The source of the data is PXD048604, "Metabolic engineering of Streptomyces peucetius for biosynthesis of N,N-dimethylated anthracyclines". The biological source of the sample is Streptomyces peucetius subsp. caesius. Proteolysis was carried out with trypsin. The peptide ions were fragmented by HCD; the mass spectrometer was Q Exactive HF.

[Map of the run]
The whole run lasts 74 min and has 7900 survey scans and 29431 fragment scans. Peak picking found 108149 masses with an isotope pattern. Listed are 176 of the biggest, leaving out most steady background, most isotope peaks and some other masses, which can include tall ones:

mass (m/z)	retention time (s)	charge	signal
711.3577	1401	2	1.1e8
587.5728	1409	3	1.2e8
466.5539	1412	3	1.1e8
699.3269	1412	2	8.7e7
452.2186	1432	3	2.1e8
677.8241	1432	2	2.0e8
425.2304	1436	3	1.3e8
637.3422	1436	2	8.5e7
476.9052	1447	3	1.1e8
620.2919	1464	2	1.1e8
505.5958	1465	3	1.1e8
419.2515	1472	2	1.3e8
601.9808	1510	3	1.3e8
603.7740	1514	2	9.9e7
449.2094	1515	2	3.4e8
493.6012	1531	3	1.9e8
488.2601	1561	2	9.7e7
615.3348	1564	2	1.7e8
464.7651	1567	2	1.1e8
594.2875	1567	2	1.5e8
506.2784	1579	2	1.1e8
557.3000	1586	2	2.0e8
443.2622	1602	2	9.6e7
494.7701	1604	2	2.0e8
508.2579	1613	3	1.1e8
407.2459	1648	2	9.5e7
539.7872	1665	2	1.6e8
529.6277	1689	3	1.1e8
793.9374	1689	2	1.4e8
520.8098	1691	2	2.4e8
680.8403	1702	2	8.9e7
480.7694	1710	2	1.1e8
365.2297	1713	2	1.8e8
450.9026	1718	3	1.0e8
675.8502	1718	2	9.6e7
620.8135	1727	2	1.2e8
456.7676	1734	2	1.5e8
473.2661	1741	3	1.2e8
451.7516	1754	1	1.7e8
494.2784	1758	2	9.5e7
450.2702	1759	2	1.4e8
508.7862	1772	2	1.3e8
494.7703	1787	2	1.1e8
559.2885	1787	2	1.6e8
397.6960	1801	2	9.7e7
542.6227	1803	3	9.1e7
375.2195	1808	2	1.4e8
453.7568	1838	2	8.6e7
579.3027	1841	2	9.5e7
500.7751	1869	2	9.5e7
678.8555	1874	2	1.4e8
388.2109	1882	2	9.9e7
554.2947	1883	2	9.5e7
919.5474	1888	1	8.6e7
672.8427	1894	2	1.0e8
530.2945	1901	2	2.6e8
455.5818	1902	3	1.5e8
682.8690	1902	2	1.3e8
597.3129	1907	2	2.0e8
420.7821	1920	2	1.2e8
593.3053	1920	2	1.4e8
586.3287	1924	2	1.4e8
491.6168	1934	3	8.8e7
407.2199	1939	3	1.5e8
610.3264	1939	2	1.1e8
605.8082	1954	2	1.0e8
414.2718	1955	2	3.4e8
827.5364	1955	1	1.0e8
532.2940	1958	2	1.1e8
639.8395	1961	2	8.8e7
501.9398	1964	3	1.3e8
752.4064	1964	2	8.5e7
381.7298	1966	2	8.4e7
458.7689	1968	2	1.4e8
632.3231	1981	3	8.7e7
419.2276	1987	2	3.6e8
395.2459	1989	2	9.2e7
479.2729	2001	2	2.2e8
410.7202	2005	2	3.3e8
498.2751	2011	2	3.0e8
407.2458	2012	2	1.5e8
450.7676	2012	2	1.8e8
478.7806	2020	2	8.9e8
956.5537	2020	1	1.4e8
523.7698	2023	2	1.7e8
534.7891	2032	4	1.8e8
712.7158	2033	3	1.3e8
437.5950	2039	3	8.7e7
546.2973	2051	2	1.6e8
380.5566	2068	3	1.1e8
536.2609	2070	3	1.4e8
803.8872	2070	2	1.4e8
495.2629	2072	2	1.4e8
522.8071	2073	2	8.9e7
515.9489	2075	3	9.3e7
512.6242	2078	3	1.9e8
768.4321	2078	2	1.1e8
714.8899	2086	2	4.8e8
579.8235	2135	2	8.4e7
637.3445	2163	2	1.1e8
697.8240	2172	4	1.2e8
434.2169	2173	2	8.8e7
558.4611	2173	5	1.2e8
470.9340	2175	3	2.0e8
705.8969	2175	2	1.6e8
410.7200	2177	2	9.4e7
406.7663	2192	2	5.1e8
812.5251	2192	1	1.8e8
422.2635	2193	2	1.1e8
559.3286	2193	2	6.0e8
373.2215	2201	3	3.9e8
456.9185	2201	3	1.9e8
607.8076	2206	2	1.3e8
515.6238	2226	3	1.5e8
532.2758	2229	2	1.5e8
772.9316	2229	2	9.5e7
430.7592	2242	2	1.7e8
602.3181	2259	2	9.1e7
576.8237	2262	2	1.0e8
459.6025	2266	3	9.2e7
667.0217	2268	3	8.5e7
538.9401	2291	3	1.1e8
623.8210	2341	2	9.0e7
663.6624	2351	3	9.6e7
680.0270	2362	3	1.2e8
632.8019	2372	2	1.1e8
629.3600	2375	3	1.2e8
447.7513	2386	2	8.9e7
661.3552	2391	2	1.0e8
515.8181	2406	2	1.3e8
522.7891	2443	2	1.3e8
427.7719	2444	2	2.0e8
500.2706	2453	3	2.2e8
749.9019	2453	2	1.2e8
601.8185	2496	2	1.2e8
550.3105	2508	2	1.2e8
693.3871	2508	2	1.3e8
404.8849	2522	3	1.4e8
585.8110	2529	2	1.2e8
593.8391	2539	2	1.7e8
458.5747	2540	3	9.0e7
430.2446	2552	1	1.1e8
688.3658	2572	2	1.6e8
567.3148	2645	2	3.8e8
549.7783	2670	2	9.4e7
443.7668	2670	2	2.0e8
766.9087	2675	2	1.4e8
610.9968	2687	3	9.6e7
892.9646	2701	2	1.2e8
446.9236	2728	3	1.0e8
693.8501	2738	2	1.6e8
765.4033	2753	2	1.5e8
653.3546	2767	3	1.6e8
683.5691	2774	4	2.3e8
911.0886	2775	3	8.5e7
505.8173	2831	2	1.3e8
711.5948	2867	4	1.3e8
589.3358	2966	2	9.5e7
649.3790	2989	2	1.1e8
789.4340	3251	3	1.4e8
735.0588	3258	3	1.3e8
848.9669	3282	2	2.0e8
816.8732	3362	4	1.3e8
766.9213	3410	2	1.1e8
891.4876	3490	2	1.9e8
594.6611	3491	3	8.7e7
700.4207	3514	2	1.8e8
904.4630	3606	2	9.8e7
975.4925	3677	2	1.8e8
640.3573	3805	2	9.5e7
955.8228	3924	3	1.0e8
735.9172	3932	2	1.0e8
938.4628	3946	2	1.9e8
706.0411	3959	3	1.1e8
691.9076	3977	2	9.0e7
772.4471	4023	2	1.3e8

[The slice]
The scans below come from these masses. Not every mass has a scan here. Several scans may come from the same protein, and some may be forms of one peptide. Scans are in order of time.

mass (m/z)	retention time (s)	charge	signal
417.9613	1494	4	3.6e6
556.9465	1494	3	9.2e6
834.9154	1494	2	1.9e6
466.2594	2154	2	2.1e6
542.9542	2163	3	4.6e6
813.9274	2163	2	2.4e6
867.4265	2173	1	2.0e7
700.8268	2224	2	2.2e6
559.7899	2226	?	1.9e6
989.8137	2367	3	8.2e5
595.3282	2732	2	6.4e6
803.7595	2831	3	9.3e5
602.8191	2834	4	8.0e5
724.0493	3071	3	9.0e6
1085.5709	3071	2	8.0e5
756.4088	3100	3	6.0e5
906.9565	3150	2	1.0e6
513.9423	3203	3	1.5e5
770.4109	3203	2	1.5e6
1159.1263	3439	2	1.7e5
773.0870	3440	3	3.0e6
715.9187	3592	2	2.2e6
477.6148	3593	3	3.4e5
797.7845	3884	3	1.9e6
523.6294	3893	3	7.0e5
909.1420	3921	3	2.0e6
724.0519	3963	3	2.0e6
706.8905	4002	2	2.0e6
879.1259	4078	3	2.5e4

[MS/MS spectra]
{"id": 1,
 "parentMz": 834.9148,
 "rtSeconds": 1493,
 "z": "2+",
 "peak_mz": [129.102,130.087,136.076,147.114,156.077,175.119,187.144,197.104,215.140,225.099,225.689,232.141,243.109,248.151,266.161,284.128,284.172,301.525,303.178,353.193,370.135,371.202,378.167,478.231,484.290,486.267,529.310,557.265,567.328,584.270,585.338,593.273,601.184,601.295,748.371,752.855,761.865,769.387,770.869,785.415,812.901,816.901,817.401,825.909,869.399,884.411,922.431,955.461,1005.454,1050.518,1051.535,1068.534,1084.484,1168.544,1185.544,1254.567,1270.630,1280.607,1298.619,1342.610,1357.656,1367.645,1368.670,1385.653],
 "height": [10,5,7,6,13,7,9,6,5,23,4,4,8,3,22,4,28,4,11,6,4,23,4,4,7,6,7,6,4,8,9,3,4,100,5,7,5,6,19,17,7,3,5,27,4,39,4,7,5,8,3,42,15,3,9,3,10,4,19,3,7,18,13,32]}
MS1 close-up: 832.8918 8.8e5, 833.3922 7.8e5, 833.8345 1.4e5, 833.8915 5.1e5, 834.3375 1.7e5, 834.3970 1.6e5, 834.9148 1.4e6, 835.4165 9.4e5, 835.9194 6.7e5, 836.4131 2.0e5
Fragment matches: y1+ +K = 147.114, y2+ +H = 284.172, y3+ +S = 371.202, y4+ +L = 484.290, y5+ +T = 585.338, y7+ +AE = 785.415, y10+ +PAD = 1068.534, b2+ +TL = 215.140, b4+ +RD = 486.267, b5+ +D = 601.295, b7+ +PA = 769.387, b8+ +D = 884.411, b9+ +A = 955.461, b9++ = 478.231, b10+ +E = 1084.484, b11+ +T = 1185.544, b11++ = 593.273, b12+ +L = 1298.619, b13+ +S = 1385.653, b14++ +H = 761.865, y1-H2O+ = 129.102, y1-NH3+ = 130.087, y2-H2O+ = 266.161, y3-H2O+ = 353.193, y5-H2O+ = 567.328, y10-H2O+ = 1050.518, b5-NH3+ = 584.270, b12-H2O+ = 1280.607, b13-H2O+ = 1367.645, b14-H2O++ = 752.855, a2+ = 187.144, a12+ = 1270.630, a13+ = 1357.656, p-H2O++ = 825.909, int. SH-CO = 197.104, int. SH = 225.099
Matches:
1. TLRDDPADAETLSHK, firm, 99%
Protein: Proline--tRNA ligase (proS, A0ABY6IFW4)

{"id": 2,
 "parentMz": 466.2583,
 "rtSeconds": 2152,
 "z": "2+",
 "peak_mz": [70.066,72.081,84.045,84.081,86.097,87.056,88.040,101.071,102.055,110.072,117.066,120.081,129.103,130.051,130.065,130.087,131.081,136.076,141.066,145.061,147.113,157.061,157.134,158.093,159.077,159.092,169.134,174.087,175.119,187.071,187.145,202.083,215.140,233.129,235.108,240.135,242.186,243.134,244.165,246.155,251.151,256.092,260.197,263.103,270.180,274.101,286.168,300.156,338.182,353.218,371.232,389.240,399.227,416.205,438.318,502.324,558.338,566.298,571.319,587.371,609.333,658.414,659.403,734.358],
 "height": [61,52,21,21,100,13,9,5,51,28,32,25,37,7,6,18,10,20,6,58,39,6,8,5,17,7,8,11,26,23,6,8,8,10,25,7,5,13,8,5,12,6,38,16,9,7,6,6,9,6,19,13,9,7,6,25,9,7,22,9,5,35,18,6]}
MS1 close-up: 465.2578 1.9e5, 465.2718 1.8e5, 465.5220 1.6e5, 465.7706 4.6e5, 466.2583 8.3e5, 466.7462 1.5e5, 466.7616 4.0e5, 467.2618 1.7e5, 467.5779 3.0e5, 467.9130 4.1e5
Fragment matches: y1+ +K = 147.113, y2+ +L = 260.197, y3+ +E = 389.240, y4+ +L = 502.324, y6+ +GV = 658.414, b2+ +SG = 145.061, b3+ +E = 274.101, y1-H2O+ = 129.103, y1-NH3+ = 130.087, y2-H2O+ = 242.186, y3-H2O+ = 371.232, b3-H2O+ = 256.092, a2+ = 117.066, int. GVL = 270.180, int. EGVL = 399.227, imm. V = 72.081, imm. E-H2O = 84.045, imm. K-NH3 = 84.081, imm. L/I = 86.097, imm. E = 102.055
Matches:
1. SGEGVLELK, firm, 99%
Protein: Proline--tRNA ligase (proS, A0ABY6IFW4)

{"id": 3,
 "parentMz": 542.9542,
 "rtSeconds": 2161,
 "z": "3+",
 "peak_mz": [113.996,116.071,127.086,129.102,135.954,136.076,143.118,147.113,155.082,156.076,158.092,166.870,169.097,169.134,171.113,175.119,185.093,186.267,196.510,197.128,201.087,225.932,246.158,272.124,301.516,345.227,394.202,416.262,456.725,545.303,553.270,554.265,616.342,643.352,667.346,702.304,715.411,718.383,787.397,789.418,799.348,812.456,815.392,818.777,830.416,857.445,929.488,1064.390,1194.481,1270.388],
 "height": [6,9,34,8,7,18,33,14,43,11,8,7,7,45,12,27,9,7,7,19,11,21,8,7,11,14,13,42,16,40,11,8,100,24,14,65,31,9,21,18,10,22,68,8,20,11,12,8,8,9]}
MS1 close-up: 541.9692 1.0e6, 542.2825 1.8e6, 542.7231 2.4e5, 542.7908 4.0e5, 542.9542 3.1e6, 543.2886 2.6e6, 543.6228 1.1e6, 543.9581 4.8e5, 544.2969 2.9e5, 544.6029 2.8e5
Fragment matches: y1+ +R = 175.119, y2+ +A = 246.158, y3+ +V = 345.227, y4+ +A = 416.262, y5+ +E = 545.303, y6+ +A = 616.342, y7+ +V = 715.411, y8+ +P = 812.456, b6+ = 702.304, b7+ +L = 815.392, b8++ +P = 456.725, y1-NH3+ = 158.092, a7+ = 787.397, int. VA-CO = 143.118, int. PV-CO = 169.134, int. VA = 171.113, int. PV = 197.128, int. AE = 201.087, int. AEA = 272.124
Matches:
1. TGEREELPVAEAVAR, firm, 99%
Protein: Proline--tRNA ligase (proS, A0ABY6IFW4)

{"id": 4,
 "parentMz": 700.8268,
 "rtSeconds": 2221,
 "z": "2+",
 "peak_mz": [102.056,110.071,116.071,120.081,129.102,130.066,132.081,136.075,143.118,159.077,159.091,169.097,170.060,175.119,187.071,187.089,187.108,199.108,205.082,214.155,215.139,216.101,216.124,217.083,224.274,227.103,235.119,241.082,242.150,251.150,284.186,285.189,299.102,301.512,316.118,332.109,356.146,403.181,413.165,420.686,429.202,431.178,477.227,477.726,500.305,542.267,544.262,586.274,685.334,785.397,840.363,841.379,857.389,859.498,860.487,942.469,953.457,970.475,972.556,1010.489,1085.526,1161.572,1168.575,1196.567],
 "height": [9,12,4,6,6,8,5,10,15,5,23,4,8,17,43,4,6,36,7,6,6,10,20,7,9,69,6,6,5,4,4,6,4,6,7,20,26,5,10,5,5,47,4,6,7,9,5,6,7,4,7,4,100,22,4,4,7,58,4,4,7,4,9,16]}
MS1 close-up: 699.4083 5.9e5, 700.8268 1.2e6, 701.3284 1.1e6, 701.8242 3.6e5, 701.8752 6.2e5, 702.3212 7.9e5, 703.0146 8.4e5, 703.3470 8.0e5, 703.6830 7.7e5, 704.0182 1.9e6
Fragment matches: y2+ +EG = 205.082, y4+ +PE = 431.178, y5+ +L = 544.262, y10+ = 1085.526, b4+ = 586.274, b7+ +VGD = 857.389, b7++ = 429.202, b8+ +L = 970.475, b10+ +PE = 1196.567, y2-H2O+ = 187.071, y3-H2O+ = 316.118, y4-H2O+ = 413.165, y9-NH3++ = 477.726, b7-NH3+ = 840.363, b7-NH3++ = 420.686, b8-NH3+ = 953.457, b8-NH3++ = 477.227, a10+ = 1168.575, int. PE-CO = 199.108, int. PE = 227.103, int. PEE = 356.146, imm. E = 102.056, imm. W = 159.091
Matches:
1. WENRVGDLPEEG, firm, 99%

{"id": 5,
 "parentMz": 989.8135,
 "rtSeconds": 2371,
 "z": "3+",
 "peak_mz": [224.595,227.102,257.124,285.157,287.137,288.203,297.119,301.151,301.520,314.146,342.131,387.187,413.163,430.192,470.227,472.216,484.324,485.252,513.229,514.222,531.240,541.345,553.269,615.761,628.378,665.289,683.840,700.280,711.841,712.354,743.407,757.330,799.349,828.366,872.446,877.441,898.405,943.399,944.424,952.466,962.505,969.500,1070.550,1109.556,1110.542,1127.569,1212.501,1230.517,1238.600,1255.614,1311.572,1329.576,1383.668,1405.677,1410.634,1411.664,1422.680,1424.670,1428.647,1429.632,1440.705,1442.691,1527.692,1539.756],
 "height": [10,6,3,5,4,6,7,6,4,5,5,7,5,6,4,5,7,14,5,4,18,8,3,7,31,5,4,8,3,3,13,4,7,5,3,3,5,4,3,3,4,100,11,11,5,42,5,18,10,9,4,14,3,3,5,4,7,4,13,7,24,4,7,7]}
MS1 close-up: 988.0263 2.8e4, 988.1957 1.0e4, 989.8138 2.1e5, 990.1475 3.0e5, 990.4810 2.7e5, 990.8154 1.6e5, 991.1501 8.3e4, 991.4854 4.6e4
Fragment matches: y2+ +LR = 288.203, y4+ +PV = 484.324, y5+ +G = 541.345, y6+ +S = 628.378, y7+ +D = 743.407, y8+ +E = 872.446, y9+ +P = 969.500, y9++ = 485.252, y10+ +T = 1070.550, y11+ +G = 1127.569, y12+ +Q = 1255.614, y13+ +Q = 1383.668, y14+ +G = 1440.705, y15+ +V = 1539.756, b2+ +(cam)-DK = 301.151, b3+ +E = 430.192, b4+ +T = 531.240, b6+ +PE = 757.330, b7+ +A = 828.366, b8+ +D = 943.399, b11+ +TGE = 1230.517, b11++ = 615.761, b12+ +V = 1329.576, b12++ = 665.289, b13+ +V = 1428.647, y9-NH3+ = 952.466, y11-H2O+ = 1109.556, y11-NH3+ = 1110.542, y12-NH3+ = 1238.600, y13-NH3++ = 683.840, y14-H2O+ = 1422.680, y14-H2O++ = 711.841, b3-NH3+ = 413.163, b4-H2O+ = 513.229, b11-H2O+ = 1212.501, b12-H2O+ = 1311.572, b13-H2O+ = 1410.634, int. PE = 227.102, int. QQ = 257.124, int. VGQ = 285.157, int. QGT = 287.137, int. GQQ = 314.146, int. PED = 342.131, int. TGEV = 387.187
Matches:
1. (cam)-DKETPEADTGEVVVGQQGTPEDSGPVLR, tentative, 50%
2. DK(cam)ETPEADTGEVVVGQQGTPEDSGPVLR, speculative, 20%

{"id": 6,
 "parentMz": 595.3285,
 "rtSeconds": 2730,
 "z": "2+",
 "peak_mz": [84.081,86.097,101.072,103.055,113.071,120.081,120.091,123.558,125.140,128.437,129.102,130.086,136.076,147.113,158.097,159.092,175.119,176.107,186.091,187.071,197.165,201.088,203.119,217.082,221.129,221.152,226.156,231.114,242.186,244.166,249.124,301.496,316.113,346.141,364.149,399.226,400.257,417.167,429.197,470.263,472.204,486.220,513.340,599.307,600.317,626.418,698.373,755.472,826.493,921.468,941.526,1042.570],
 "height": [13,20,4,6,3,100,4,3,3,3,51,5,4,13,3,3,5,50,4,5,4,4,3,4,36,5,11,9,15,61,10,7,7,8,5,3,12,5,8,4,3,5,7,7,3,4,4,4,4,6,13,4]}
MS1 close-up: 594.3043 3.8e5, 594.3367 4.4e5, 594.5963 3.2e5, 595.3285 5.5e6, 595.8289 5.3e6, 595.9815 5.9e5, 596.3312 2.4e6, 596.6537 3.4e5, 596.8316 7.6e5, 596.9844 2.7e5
Fragment matches: y1+ +K = 147.113, y2+ +P = 244.166, y4+ +GV = 400.257, y5+ +I = 513.340, y6+ +L = 626.418, y7+ +E = 755.472, y8+ +A = 826.493, y9+ +D = 941.526, y10+ +T = 1042.570, b2+ +FT = 249.124, b3+ +D = 364.149, y1-H2O+ = 129.102, y1-NH3+ = 130.086, y2-H2O+ = 226.156, b2-H2O+ = 231.114, b3-H2O+ = 346.141, a2+ = 221.129, int. DA = 187.071, int. AE = 201.088, int. TD = 217.082, int. DAE = 316.113, int. DAEL = 429.197, imm. K-NH3 = 84.081, imm. L/I = 86.097, imm. F = 120.081
Matches:
1. FTDAELIGVPK, firm, 99%
Protein: Proline--tRNA ligase (proS, A0ABY6IFW4)

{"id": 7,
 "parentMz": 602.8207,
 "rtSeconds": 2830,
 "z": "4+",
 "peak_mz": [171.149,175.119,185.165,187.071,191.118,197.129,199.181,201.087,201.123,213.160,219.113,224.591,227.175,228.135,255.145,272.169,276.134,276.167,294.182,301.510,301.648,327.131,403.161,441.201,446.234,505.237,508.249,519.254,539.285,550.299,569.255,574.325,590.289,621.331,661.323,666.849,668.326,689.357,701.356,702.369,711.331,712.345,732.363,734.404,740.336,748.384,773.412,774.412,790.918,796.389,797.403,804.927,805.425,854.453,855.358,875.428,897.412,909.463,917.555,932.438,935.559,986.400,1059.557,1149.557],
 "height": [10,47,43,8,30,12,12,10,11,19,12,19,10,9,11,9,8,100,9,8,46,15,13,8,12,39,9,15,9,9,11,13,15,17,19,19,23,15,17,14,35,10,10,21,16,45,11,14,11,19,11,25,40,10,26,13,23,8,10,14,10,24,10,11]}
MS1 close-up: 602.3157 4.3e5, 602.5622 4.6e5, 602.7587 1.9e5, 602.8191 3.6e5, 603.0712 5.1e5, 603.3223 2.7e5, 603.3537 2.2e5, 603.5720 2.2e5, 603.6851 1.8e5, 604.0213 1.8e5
Fragment matches: y1+ +R = 175.119, y2+ +T = 276.167, y5+ +GGD = 505.237, y6++ +P = 301.648, y7+ +V = 701.356, b2+ +LL = 227.175, b5+ +DAH = 550.299, b6+ +A = 621.331, b12++ = 666.849, b13++ +Y = 748.384, b14++ +L = 804.927, b15++ +V = 854.453, y10-NH3+ = 1059.557, a2+ = 199.181, int. PGGD = 327.131, b14++ iso1 = 805.425
Matches:
1. LLDAHALPERTDYLVVPGGDTR, firm, 99%

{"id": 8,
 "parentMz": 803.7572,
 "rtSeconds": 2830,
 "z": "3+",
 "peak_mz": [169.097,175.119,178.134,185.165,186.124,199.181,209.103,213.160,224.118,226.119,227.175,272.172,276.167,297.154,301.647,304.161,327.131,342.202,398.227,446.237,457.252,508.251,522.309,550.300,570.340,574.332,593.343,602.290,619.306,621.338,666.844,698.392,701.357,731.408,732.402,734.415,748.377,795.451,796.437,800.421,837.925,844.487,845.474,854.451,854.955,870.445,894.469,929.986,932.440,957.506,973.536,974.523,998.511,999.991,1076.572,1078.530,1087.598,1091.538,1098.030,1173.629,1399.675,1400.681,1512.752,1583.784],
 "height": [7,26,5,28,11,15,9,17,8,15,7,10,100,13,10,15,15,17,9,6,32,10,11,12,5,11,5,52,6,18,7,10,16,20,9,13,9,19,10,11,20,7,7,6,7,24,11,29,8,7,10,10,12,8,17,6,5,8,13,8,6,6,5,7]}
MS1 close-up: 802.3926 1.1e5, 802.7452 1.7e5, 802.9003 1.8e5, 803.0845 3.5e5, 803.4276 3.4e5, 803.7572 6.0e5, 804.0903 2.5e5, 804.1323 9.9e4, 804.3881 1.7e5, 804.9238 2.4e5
Fragment matches: y1+ +R = 175.119, y2+ +T = 276.167, y6+ = 602.290, y6++ = 301.647, y7+ +V = 701.357, y8+ +V = 800.421, y9++ +L = 457.252, y10+ +Y = 1076.572, y15++ = 837.925, y16++ +L = 894.469, y17++ +A = 929.986, y18++ +H = 998.511, y20++ +DA = 1091.538, b2+ +LL = 227.175, b3+ +D = 342.202, b5+ +AH = 550.300, b6+ +A = 621.338, b7+ +L = 734.415, b12++ = 666.844, b13++ +Y = 748.377, b15++ +LV = 854.451, a2+ = 199.181, a6+ = 593.343, int. LV-CO = 185.165, int. AH = 209.103, int. LV = 213.160, int. PGGD = 327.131, b15++ iso1 = 854.955
Matches:
1. LLDAHALPERTDYLVVPGGDTR via the M+1 peak, firm, 99%

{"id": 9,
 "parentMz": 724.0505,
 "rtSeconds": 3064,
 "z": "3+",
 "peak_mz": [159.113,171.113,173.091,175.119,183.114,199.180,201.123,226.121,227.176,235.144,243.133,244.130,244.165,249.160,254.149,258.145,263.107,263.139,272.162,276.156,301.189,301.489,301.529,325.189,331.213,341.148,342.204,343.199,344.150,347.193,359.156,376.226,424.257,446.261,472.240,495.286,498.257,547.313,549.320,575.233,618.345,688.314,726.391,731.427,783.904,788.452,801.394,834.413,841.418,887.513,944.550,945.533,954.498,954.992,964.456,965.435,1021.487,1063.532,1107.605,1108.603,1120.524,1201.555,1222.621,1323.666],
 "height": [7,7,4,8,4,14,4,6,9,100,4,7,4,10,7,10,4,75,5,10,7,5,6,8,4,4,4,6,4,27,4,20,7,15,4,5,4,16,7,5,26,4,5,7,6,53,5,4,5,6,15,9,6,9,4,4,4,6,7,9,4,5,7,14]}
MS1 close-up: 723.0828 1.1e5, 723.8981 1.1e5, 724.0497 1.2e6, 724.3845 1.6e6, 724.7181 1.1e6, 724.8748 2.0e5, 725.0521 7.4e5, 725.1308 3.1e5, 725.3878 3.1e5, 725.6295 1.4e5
Fragment matches: y2+ +EK = 276.156, y3+ +A = 347.193, y4+ +V = 446.261, y5+ +T = 547.313, y6+ +A = 618.345, y7+ +L = 731.427, y8+ +G = 788.452, y9+ +V = 887.513, y10+ +G = 944.550, y11+ +Y = 1107.605, y14++ +KTD = 726.391, y15++ +D = 783.904, y16++ +D = 841.418, y18++ +LI = 954.498, b2+ +VY = 263.139, b3+ +L = 376.226, b9+ = 1063.532, y2-H2O+ = 258.145, a2+ = 235.144, int. GL = 171.113, int. AT = 173.091, int. TV-H2O = 183.114, int. LI-CO = 199.180, int. TV = 201.123, int. LI = 227.176, int. DK = 244.130, int. ATV-H2O = 254.149, int. ATV = 272.162, int. LID = 342.204, int. GLAT = 343.199, int. DDK = 359.156, int. IDDK = 472.240, y18++ iso1 = 954.992, y11+ iso1 = 1108.603
Matches:
1. VYLIDDKTDYGVGLATVAEK, firm, 99%

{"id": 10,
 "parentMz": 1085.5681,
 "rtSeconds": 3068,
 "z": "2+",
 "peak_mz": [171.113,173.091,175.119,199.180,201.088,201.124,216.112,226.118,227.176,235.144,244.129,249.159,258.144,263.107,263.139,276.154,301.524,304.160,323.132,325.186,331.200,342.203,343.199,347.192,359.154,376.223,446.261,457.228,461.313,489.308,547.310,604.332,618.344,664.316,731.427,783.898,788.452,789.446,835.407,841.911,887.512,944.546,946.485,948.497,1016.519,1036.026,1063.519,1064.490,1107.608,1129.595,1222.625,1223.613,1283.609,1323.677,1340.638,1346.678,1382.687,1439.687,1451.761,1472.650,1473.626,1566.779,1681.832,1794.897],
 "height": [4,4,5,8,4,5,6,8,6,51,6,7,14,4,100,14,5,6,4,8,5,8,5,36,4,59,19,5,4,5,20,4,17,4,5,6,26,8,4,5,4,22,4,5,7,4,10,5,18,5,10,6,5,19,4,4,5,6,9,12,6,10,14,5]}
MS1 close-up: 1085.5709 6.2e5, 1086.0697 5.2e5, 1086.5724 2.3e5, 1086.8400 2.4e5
The same neutral mass as scan 9, in a different charge state and at about the same time. Recurring here: that scan's y5+, y6+, y7+, y8+, y9+, y10+, y11+ and y15++.
Fragment matches: y2+ +EK = 276.154, y3+ +A = 347.192, y4+ +V = 446.261, y5+ +T = 547.310, y6+ +A = 618.344, y7+ +L = 731.427, y8+ +G = 788.452, y9+ +V = 887.512, y10+ +G = 944.546, y11+ +Y = 1107.608, y12+ +D = 1222.625, y13+ +T = 1323.677, y14+ +K = 1451.761, y15+ +D = 1566.779, y15++ = 783.898, y16+ +D = 1681.832, y17+ +I = 1794.897, y19++ +YL = 1036.026, b2+ +VY = 263.139, b3+ +L = 376.223, b4+ +I = 489.308, b5+ +D = 604.332, b8+ +DKT = 948.497, b9+ +D = 1063.519, b11+ +YG = 1283.609, b12+ +V = 1382.687, b13+ +G = 1439.687, y2-H2O+ = 258.144, a2+ = 235.144, a4+ = 461.313, int. GL = 171.113, int. AT = 173.091, int. LI-CO = 199.180, int. AE = 201.088, int. TV = 201.124, int. LI = 227.176, int. DK = 244.129, int. LID = 342.203, int. GLAT = 343.199, int. DDK = 359.154, int. LIDD = 457.228
Matches:
1. VYLIDDKTDYGVGLATVAEK, firm, 99%

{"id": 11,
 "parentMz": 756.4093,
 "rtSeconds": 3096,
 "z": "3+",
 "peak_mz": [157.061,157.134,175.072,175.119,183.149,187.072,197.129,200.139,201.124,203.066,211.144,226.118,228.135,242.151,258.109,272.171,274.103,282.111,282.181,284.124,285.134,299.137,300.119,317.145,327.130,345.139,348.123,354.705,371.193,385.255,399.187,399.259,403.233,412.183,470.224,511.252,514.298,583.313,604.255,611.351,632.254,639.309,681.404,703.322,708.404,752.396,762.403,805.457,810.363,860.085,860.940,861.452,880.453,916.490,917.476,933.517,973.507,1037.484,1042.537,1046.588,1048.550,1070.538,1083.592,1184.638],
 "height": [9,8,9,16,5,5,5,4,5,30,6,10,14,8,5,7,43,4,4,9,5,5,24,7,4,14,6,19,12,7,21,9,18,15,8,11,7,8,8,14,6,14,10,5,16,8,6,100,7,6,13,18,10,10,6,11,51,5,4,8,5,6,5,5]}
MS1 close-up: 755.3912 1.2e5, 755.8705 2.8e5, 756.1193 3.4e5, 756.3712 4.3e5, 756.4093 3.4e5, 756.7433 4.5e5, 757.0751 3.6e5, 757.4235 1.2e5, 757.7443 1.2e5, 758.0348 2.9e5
Fragment matches: y1+ +R = 175.119, y2+ +P = 272.171, y3+ +L = 385.255, y4+ +E = 514.298, y5+ +P = 611.351, y6+ +P = 708.404, y6++ = 354.705, y7+ +P = 805.457, y7++ = 403.233, y8+ +Q = 933.517, y9+ +L = 1046.588, b3+ +ALP = 282.181, b6+ +SDV = 583.313, y8-NH3+ = 916.490, a2+ = 157.134, int. PGE = 284.124, int. PSD = 300.119, int. PSDV = 399.187, int. PGEQ = 412.183, int. PGEQV = 511.252, int. PGEQVQ = 639.309
Matches:
1. ALPSDVPGEQVQLQPPPELPR, firm, 99%

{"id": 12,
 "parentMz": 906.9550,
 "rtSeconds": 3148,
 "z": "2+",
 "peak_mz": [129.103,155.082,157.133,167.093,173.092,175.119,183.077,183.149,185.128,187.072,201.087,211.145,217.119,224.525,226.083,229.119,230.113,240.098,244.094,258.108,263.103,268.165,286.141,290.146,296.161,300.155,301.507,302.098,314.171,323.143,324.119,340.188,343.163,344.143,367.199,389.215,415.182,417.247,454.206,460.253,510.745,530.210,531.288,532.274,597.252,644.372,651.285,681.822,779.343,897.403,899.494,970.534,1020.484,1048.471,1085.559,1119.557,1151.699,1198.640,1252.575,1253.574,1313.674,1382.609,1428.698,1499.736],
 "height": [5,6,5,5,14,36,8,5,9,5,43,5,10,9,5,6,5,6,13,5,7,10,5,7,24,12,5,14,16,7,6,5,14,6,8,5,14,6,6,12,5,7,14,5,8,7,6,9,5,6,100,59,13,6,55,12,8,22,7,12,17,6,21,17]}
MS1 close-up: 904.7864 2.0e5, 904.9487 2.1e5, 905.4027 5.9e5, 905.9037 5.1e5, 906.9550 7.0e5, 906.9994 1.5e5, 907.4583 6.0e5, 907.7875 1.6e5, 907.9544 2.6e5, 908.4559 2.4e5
Fragment matches: y1+ +R = 175.119, y2+ +D = 290.146, y3+ +V = 389.215, y4+ +A = 460.253, y5+ +A = 531.288, y6+ +L = 644.372, y9+ +PSA = 899.494, y10+ +A = 970.534, y11+ +D = 1085.559, y12+ +L = 1198.640, y13+ +D = 1313.674, y14+ +D = 1428.698, y15+ +A = 1499.736, b2+ +EA = 201.087, b3+ +L = 314.171, b2-H2O+ = 183.077, b3-H2O+ = 296.161, b4-H2O+ = 367.199, b6-H2O+ = 597.252, a2+ = 173.092, int. AL-CO = 157.133, int. AL = 185.128, int. AD = 187.072, int. DL = 229.119, int. AVD = 286.141, int. LAD = 300.155, int. ADD = 302.098, int. DDL = 344.143, int. LADD = 415.182
Matches:
1. EALADDLDAPSALAAVDR, firm, 99%

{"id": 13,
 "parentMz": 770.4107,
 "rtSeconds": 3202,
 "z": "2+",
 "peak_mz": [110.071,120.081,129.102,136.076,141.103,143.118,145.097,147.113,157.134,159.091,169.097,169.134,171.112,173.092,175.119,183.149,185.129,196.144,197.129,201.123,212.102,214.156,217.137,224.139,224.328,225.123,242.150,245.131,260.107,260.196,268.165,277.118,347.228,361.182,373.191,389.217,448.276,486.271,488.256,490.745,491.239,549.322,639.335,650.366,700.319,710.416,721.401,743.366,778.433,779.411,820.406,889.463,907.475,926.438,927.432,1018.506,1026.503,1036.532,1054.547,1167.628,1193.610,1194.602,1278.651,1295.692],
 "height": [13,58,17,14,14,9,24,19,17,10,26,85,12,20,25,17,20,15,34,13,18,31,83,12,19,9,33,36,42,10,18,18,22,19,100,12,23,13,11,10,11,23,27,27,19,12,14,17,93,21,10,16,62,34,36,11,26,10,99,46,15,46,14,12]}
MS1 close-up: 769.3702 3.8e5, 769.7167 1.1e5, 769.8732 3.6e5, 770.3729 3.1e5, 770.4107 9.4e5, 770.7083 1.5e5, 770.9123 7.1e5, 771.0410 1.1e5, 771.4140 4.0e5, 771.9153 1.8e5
Fragment matches: y1+ +K = 147.113, y2+ +L = 260.196, y3+ +S = 347.228, y4+ +T = 448.276, y5+ +T = 549.322, y6+ +T = 650.366, y7+ +A = 721.401, y8+ +G = 778.433, y9+ +E = 907.475, y10+ +F = 1054.547, y11+ +L = 1167.628, y12+ +Q = 1295.692, b2+ +LM = 245.131, b3+ +Q = 373.191, b4+ +L = 486.271, b11+ = 1193.610, y1-H2O+ = 129.102, y9-H2O+ = 889.463, y10-H2O+ = 1036.532, y12-NH3+ = 1278.651, y12-H2O++ = 639.335, a2+ = 217.137, int. AT-CO = 145.097, int. AT = 173.092, int. SL = 201.123, int. QL-CO = 214.156, int. QL = 242.150, int. MQ = 260.107, int. FE = 277.118, int. QLF = 389.217, imm. F = 120.081
Matches:
1. LMQLFEGATTTSLK, firm, 99%

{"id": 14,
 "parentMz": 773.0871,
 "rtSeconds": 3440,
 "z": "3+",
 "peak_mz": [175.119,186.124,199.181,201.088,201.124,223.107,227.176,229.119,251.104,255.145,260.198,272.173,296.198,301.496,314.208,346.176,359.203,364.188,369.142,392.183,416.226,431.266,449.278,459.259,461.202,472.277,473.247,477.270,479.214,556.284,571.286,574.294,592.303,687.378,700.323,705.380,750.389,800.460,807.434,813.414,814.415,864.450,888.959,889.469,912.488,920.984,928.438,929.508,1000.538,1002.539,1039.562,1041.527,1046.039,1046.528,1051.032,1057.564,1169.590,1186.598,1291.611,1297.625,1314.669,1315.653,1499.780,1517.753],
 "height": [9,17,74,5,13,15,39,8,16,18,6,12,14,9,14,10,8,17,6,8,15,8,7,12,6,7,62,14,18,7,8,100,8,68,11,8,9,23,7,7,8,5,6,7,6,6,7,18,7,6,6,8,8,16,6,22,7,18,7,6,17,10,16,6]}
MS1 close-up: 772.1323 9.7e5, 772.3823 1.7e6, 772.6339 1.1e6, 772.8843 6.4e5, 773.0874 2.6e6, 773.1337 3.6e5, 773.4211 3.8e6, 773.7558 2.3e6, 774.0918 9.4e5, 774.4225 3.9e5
Fragment matches: y1+ +R = 175.119, y2+ +P = 272.173, y3+ +S = 359.203, y4+ +G = 416.226, y5+ +G = 473.247, y6+ +T = 574.294, y7+ +L = 687.378, y8+ +L = 800.460, y9+ +E = 929.508, y10+ +A = 1000.538, y11+ +G = 1057.564, y12+ +E = 1186.598, y13+ +Q = 1314.669, y15+ +GK = 1499.780, y15++ = 750.389, y17++ +DI = 864.450, y18++ +I = 920.984, y20++ +SY = 1046.039, b2+ +IL = 227.176, b3+ +S = 314.208, b4+ +Y = 477.270, b6+ +ID = 705.380, y2-NH3+ = 255.145, y6-H2O+ = 556.284, y9-NH3+ = 912.488, y11-H2O+ = 1039.562, y12-NH3+ = 1169.590, y13-NH3+ = 1297.625, b3-H2O+ = 296.198, b4-H2O+ = 459.259, b15-NH3++ = 807.434, a2+ = 199.181, a4+ = 449.278, int. GK = 186.124, int. AE = 201.088, int. LS = 201.124, int. SY-CO = 223.107, int. ID = 229.119, int. SY = 251.104, int. LSY-H2O = 346.176, int. LSY = 364.188, int. YID = 392.183, int. SYID = 479.214
Matches:
1. ILSYIDIGKQEGAELLTGGSPR, firm, 99%

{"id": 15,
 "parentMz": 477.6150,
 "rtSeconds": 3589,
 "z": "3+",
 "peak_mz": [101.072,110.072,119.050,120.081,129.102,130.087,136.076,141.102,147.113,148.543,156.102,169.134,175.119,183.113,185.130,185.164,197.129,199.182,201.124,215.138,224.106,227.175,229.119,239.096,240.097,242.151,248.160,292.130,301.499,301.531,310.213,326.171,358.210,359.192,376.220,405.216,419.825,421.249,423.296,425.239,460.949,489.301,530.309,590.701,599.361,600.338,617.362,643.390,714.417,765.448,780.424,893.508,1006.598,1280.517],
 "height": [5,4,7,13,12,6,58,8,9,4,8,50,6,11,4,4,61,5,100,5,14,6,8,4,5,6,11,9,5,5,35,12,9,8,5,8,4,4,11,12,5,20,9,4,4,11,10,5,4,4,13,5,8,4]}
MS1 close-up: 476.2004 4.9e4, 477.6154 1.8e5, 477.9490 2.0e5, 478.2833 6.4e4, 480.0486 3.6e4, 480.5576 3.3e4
Fragment matches: y1+ +K = 147.113, y2+ +T = 248.160, y3+ +Q = 376.220, y4+ +I = 489.301, y5+ +Q = 617.362, y6+ +Y = 780.424, y7+ +L = 893.508, y8+ +I = 1006.598, b2+ +DL = 229.119, b3+ +P = 326.171, b4+ +V = 425.239, y1-H2O+ = 129.102, y1-NH3+ = 130.087, y3-H2O+ = 358.210, y3-NH3+ = 359.192, y5-NH3+ = 600.338, a2+ = 201.124, int. PV-CO = 169.134, int. PV = 197.129, int. IL-CO = 199.182, int. IL = 227.175, int. QI = 242.151, int. YQ = 292.130, int. LPV = 310.213, int. LYQ = 405.216, int. LPVI = 423.296, int. PVILYQ = 714.417, imm. Q = 101.072, imm. Y = 136.076
Matches:
1. DLPVILYQIQTK, firm, 99%
Protein: Proline--tRNA ligase (proS, A0ABY6IFW4)

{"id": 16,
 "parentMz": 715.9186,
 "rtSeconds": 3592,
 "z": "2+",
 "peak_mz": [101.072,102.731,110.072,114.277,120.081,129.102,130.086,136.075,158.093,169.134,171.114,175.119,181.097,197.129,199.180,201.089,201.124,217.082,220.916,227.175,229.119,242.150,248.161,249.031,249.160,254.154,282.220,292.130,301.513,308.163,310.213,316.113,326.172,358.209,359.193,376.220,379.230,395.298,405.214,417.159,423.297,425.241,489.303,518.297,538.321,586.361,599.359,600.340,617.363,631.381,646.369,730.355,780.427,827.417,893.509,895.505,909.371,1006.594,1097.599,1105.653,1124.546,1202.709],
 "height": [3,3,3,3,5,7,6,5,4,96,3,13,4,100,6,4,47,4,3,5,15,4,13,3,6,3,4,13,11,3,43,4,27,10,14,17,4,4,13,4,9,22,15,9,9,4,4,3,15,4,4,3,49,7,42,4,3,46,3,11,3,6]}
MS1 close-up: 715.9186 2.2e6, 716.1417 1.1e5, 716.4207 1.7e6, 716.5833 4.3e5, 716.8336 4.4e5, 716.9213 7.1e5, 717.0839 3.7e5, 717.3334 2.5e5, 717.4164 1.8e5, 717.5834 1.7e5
The same neutral mass as scan 15, at another charge and at about the same time. Recurring here: scan 15's b4+, y2+, y3+, y4+, y5+, y6+, y7+ and y8+.
Fragment matches: y2+ +TK = 248.161, y3+ +Q = 376.220, y4+ +I = 489.303, y5+ +Q = 617.363, y6+ +Y = 780.427, y7+ +L = 893.509, y8+ +I = 1006.594, y9+ +V = 1105.653, y10+ +P = 1202.709, b2+ +DL = 229.119, b3+ +P = 326.172, b4+ +V = 425.241, b5+ +I = 538.321, y1-H2O+ = 129.102, y1-NH3+ = 130.086, y3-H2O+ = 358.209, y3-NH3+ = 359.193, y5-NH3+ = 600.340, b3-H2O+ = 308.163, a2+ = 201.124, int. PV-CO = 169.134, int. PV = 197.129, int. IL-CO = 199.180, int. IL = 227.175, int. QI = 242.150, int. YQ = 292.130, int. LPV = 310.213, int. LYQ = 405.214, int. LPVI = 423.297, int. ILYQ = 518.297, int. PVILY = 586.361, imm. Q = 101.072, imm. Y = 136.075
Matches:
1. DLPVILYQIQTK, firm, 99%
Protein: Proline--tRNA ligase (proS, A0ABY6IFW4)

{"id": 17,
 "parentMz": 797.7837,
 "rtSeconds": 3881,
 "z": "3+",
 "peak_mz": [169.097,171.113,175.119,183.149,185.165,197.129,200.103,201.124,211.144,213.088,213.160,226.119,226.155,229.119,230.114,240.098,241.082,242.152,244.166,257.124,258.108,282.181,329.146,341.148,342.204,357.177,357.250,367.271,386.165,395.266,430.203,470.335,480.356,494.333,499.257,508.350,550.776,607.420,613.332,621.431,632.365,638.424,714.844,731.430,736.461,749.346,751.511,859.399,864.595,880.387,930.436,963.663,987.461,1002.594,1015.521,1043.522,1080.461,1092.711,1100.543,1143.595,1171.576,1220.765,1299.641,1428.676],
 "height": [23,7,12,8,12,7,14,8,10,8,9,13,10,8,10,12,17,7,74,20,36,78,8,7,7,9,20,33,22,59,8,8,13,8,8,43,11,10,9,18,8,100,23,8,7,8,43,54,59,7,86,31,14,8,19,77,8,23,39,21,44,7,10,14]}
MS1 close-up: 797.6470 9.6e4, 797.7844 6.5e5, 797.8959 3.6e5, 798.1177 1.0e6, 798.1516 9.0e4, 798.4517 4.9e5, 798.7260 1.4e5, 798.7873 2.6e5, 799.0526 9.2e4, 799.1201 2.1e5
Fragment matches: y2+ +PK = 244.166, y3+ +L = 357.250, y4+ +L = 470.335, y6+ +PA = 638.424, y7+ +L = 751.511, y8+ +L = 864.595, y9+ +V = 963.663, y10+ +E = 1092.711, y11+ +Q = 1220.765, b5+ = 613.332, b7+ +MD = 859.399, b7++ = 430.203, b8+ +A = 930.436, b9+ +I = 1043.522, b10+ +G = 1100.543, b10++ = 550.776, b11+ +A = 1171.576, b12+ +Q = 1299.641, b13+ +E = 1428.676, b13++ = 714.844, y2-H2O+ = 226.155, a9+ = 1015.521, int. PA = 169.097, int. IG = 171.113, int. LP-CO = 183.149, int. VL-CO = 185.165, int. AQ = 200.103, int. EV-CO = 201.124, int. LP = 211.144, int. VL = 213.160, int. EV = 229.119, int. QE-CO = 230.114, int. QE-H2O = 240.098, int. AIG = 242.152, int. GAQ = 257.124, int. QE = 258.108, int. LPA = 282.181, int. AQE = 329.146, int. EVL = 342.204, int. QEV = 357.177, int. LLPA = 395.266
Matches:
1. VVREEMDAIGAQEVLLPALLPK, firm, 99%
Protein: Proline--tRNA ligase (proS, A0ABY6IFW4)

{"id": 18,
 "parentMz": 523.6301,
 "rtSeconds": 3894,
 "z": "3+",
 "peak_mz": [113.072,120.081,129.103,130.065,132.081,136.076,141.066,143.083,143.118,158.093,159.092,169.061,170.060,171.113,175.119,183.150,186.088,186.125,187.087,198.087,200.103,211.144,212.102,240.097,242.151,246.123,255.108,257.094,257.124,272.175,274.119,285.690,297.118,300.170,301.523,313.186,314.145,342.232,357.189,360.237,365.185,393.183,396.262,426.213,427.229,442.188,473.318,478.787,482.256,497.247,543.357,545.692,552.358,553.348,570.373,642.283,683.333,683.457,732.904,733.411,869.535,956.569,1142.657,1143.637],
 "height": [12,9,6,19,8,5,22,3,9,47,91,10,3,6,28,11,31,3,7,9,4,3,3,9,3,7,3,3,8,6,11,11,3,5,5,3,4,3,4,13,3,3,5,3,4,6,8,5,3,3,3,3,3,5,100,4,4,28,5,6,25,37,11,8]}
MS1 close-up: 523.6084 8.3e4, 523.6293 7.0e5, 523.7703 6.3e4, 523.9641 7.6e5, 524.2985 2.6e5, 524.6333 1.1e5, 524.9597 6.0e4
Fragment matches: y1+ +R = 175.119, y3+ +GK = 360.237, y4+ +L = 473.318, y5+ +P = 570.373, y5++ = 285.690, y6+ +L = 683.457, y6++ = 342.232, y7+ +W = 869.535, y8+ +S = 956.569, y8++ = 478.787, y9+ +W = 1142.657, b2+ +NA = 186.088, b3+ +A = 257.124, b4+ +G = 314.145, b5+ +I = 427.229, y5-NH3+ = 553.348, b2-NH3+ = 169.061, b3-NH3+ = 240.097, b4-NH3+ = 297.118, a2+ = 158.093, int. AA = 143.083, int. GI-CO = 143.118, int. GI = 171.113, int. LP-CO = 183.150, int. GK = 186.125, int. AAG = 200.103, int. LP = 211.144, int. AGI = 242.151, int. WS-CO = 246.123, int. IW-CO = 272.175, int. WS = 274.119, int. IW = 300.170, int. AAGI = 313.186, int. PLGK = 396.262, imm. W = 159.092
Matches:
1. NAAGIWSWLPLGKR, firm, 99%
Protein: Proline--tRNA ligase (proS, A0ABY6IFW4)

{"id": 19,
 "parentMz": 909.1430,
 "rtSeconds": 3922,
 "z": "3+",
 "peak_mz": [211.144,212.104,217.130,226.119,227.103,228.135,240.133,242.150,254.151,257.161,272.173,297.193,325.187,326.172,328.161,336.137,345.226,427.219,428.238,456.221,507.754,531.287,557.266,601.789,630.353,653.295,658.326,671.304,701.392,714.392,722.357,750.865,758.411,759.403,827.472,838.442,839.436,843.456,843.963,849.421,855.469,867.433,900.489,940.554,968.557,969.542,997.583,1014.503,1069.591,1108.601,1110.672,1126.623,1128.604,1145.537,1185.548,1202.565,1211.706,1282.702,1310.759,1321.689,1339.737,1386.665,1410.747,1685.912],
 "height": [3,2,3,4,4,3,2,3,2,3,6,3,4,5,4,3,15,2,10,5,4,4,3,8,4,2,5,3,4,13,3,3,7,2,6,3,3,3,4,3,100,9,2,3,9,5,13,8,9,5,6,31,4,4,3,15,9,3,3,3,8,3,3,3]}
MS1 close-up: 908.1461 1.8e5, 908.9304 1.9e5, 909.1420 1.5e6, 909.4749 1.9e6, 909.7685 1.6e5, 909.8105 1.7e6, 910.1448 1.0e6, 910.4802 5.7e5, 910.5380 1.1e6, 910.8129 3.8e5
Fragment matches: y3+ +AVR = 345.226, y5+ +AD = 531.287, y6+ +V = 630.353, y7+ +A = 701.392, y8+ +G = 758.411, y9+ +P = 855.469, y9++ = 428.238, y10+ +L = 968.557, y11+ +T = 1069.591, y12+ +G = 1126.623, y14+ +GV = 1282.702, y15+ +G = 1339.737, y16+ +A = 1410.747, b4+ = 328.161, b5+ +Q = 456.221, b6+ +T = 557.266, b8+ +GG = 671.304, b10+ +PV = 867.433, b11+ +F = 1014.503, b12+ +M = 1145.537, b13+ +G = 1202.565, b15+ +LA = 1386.665, y2-NH3+ = 257.161, y9-NH3+ = 838.442, y12-H2O+ = 1108.601, b8-H2O+ = 653.295, b10-H2O+ = 849.421, b13-NH3+ = 1185.548, a10+ = 839.436, int. LP = 211.144, int. GGP = 212.104, int. PGA = 226.119, int. GAV = 228.135, int. GLA = 242.150, int. GPV = 254.151, int. PGAV = 325.187, int. FMG = 336.137
Matches:
1. AAGQQTGGPVFMGLAGGVGTLPGAVADAVR, firm, 99%

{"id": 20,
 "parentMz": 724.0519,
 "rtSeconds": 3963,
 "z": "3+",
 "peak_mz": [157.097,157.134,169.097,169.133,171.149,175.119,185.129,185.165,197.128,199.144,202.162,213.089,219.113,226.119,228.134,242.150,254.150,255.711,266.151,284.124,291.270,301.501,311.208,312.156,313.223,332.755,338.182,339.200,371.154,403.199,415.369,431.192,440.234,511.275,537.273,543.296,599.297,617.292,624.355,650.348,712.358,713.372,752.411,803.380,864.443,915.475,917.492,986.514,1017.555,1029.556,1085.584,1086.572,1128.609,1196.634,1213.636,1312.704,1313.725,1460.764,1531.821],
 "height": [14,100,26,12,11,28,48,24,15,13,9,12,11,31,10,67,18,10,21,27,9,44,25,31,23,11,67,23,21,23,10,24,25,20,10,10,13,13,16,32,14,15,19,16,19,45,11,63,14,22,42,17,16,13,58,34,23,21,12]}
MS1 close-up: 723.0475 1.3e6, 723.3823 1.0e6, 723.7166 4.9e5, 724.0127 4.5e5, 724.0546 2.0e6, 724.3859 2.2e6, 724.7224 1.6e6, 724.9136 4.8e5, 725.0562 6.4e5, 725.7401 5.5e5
Fragment matches: y1+ +R = 175.119, y3+ +HQ = 440.234, y4+ +A = 511.275, y5+ +L = 624.355, y6+ +Q = 752.411, y7+ +Y = 915.475, y8+ +A = 986.514, y9++ +V = 543.296, y10+ +Q = 1213.636, y11+ +V = 1312.704, b2+ +AL = 185.129, b3+ +G = 242.150, y10-NH3+ = 1196.634, a2+ = 157.134, int. GV = 157.097, int. PD = 213.089, int. AF = 219.113, int. VQ = 228.134, int. PDA = 284.124, int. SPDA = 371.154, int. PDAF = 431.192
Matches:
1. ALGVSPDAFVQVAYQLAHQR, firm, 99%

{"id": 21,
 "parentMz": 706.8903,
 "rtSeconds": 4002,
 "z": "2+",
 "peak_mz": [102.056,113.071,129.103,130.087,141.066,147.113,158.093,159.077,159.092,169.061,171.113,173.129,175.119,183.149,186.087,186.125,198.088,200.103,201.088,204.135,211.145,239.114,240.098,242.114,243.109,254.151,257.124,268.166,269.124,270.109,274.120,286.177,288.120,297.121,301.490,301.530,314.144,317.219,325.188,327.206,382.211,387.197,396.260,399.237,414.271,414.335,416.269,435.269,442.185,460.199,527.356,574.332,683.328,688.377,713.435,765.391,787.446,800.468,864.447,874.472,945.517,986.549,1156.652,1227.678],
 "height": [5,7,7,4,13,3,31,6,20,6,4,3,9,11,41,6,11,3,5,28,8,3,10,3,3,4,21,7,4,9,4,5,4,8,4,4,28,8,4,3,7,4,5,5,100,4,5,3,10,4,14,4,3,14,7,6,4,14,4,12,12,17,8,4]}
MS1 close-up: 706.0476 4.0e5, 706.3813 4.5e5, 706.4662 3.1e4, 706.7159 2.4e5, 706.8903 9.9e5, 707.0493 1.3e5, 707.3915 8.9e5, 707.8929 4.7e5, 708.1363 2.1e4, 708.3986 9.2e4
Against scan 18, the neutral mass is about 156.10 Da lighter. The peaks in common include scan 18's b2+, b3+ and b4+. Shifted by that mass: that scan's y3+ to 204.135 (y2+ here), y4+ to 317.219 (y3+ here), y5+ to 414.271 (y4+ here), y6+ to 527.356 (y5+ here), y7+ to 713.435 (y6+ here).
Fragment matches: y1+ +K = 147.113, y2+ +G = 204.135, y3+ +L = 317.219, y4+ +P = 414.271, y5+ +L = 527.356, y6+ +W = 713.435, y7+ +S = 800.468, y8+ +W = 986.549, y10+ +GI = 1156.652, b2+ +NA = 186.087, b3+ +A = 257.124, b4+ +G = 314.144, y1-H2O+ = 129.103, y1-NH3+ = 130.087, y2-H2O+ = 186.125, y4-H2O+ = 396.260, b2-NH3+ = 169.061, b3-H2O+ = 239.114, b3-NH3+ = 240.098, b4-NH3+ = 297.121, a2+ = 158.093, int. GI = 171.113, int. LP-CO = 183.149, int. AAG = 200.103, int. LP = 211.145, int. PLG = 268.166, int. WS = 274.120, int. WSW-H2O = 442.185, int. WSW = 460.199, imm. W = 159.092
Matches:
1. NAAGIWSWLPLGK, firm, 99%
Protein: Proline--tRNA ligase (proS, A0ABY6IFW4)

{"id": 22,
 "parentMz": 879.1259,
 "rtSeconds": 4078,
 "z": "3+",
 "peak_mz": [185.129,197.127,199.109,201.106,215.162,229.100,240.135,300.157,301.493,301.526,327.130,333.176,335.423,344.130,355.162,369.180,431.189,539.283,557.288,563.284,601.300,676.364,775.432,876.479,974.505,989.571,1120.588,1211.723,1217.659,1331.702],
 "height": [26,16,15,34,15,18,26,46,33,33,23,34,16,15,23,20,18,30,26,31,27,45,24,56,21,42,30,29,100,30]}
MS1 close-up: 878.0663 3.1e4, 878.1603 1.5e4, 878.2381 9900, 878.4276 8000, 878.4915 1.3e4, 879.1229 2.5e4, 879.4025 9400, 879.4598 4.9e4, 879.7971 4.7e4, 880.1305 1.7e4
Fragment matches: y3+ +GEK = 333.176, y5+ +MV = 563.284, y6+ +L = 676.364, y7+ +V = 775.432, y8+ +T = 876.479, y9+ +I = 989.571, y11+ +PM = 1217.659, y12+ +N = 1331.702, b2+ +IA = 185.129, b3+ +D = 300.157, b6+ +ASV = 557.288, b6-H2O+ = 539.283, int. PT = 199.109, int. PM-CO = 201.106, int. PM = 229.100, int. PTMTAV = 601.300
Matches:
1. IADASVFPTMTAVNPMITVLMVGEK, good, 90%

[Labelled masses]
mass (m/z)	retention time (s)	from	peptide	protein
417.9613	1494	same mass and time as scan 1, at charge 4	TLRDDPADAETLSHK	proS
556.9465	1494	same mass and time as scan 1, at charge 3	TLRDDPADAETLSHK	proS
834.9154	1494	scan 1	TLRDDPADAETLSHK	proS
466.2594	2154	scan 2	SGEGVLELK	proS
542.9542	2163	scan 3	TGEREELPVAEAVAR	proS
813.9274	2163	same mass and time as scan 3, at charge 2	TGEREELPVAEAVAR	proS
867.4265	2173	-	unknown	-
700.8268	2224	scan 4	WENRVGDLPEEG	-
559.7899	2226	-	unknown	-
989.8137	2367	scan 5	(cam)-DKETPEADTGEVVVGQQGTPEDSGPVLR (only a guess)	-
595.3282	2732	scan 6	FTDAELIGVPK	proS
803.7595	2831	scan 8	LLDAHALPERTDYLVVPGGDTR via the M+1 peak	-
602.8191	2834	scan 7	LLDAHALPERTDYLVVPGGDTR	-
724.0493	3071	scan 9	VYLIDDKTDYGVGLATVAEK	-
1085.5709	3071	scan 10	VYLIDDKTDYGVGLATVAEK	-
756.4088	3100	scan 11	ALPSDVPGEQVQLQPPPELPR	-
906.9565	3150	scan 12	EALADDLDAPSALAAVDR	-
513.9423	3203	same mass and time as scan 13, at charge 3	LMQLFEGATTTSLK	-
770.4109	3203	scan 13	LMQLFEGATTTSLK	-
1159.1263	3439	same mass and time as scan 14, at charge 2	ILSYIDIGKQEGAELLTGGSPR	-
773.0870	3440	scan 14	ILSYIDIGKQEGAELLTGGSPR	-
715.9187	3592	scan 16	DLPVILYQIQTK	proS
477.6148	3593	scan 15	DLPVILYQIQTK	proS
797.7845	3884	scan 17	VVREEMDAIGAQEVLLPALLPK	proS
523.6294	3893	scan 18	NAAGIWSWLPLGKR	proS
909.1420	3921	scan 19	AAGQQTGGPVFMGLAGGVGTLPGAVADAVR	-
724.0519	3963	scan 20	ALGVSPDAFVQVAYQLAHQR	-
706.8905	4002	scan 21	NAAGIWSWLPLGK	proS
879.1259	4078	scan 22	IADASVFPTMTAVNPMITVLMVGEK	-

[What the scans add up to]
- Scans 1, 2, 3, 6, 15, 16, 17, 18 and 21: 8 peptides of Proline--tRNA ligase (proS, A0ABY6IFW4). These scans cover residues 14-28, 39-52, 60-81, 131-142, 517-527, 535-543 and 547-561 of its 564 residues.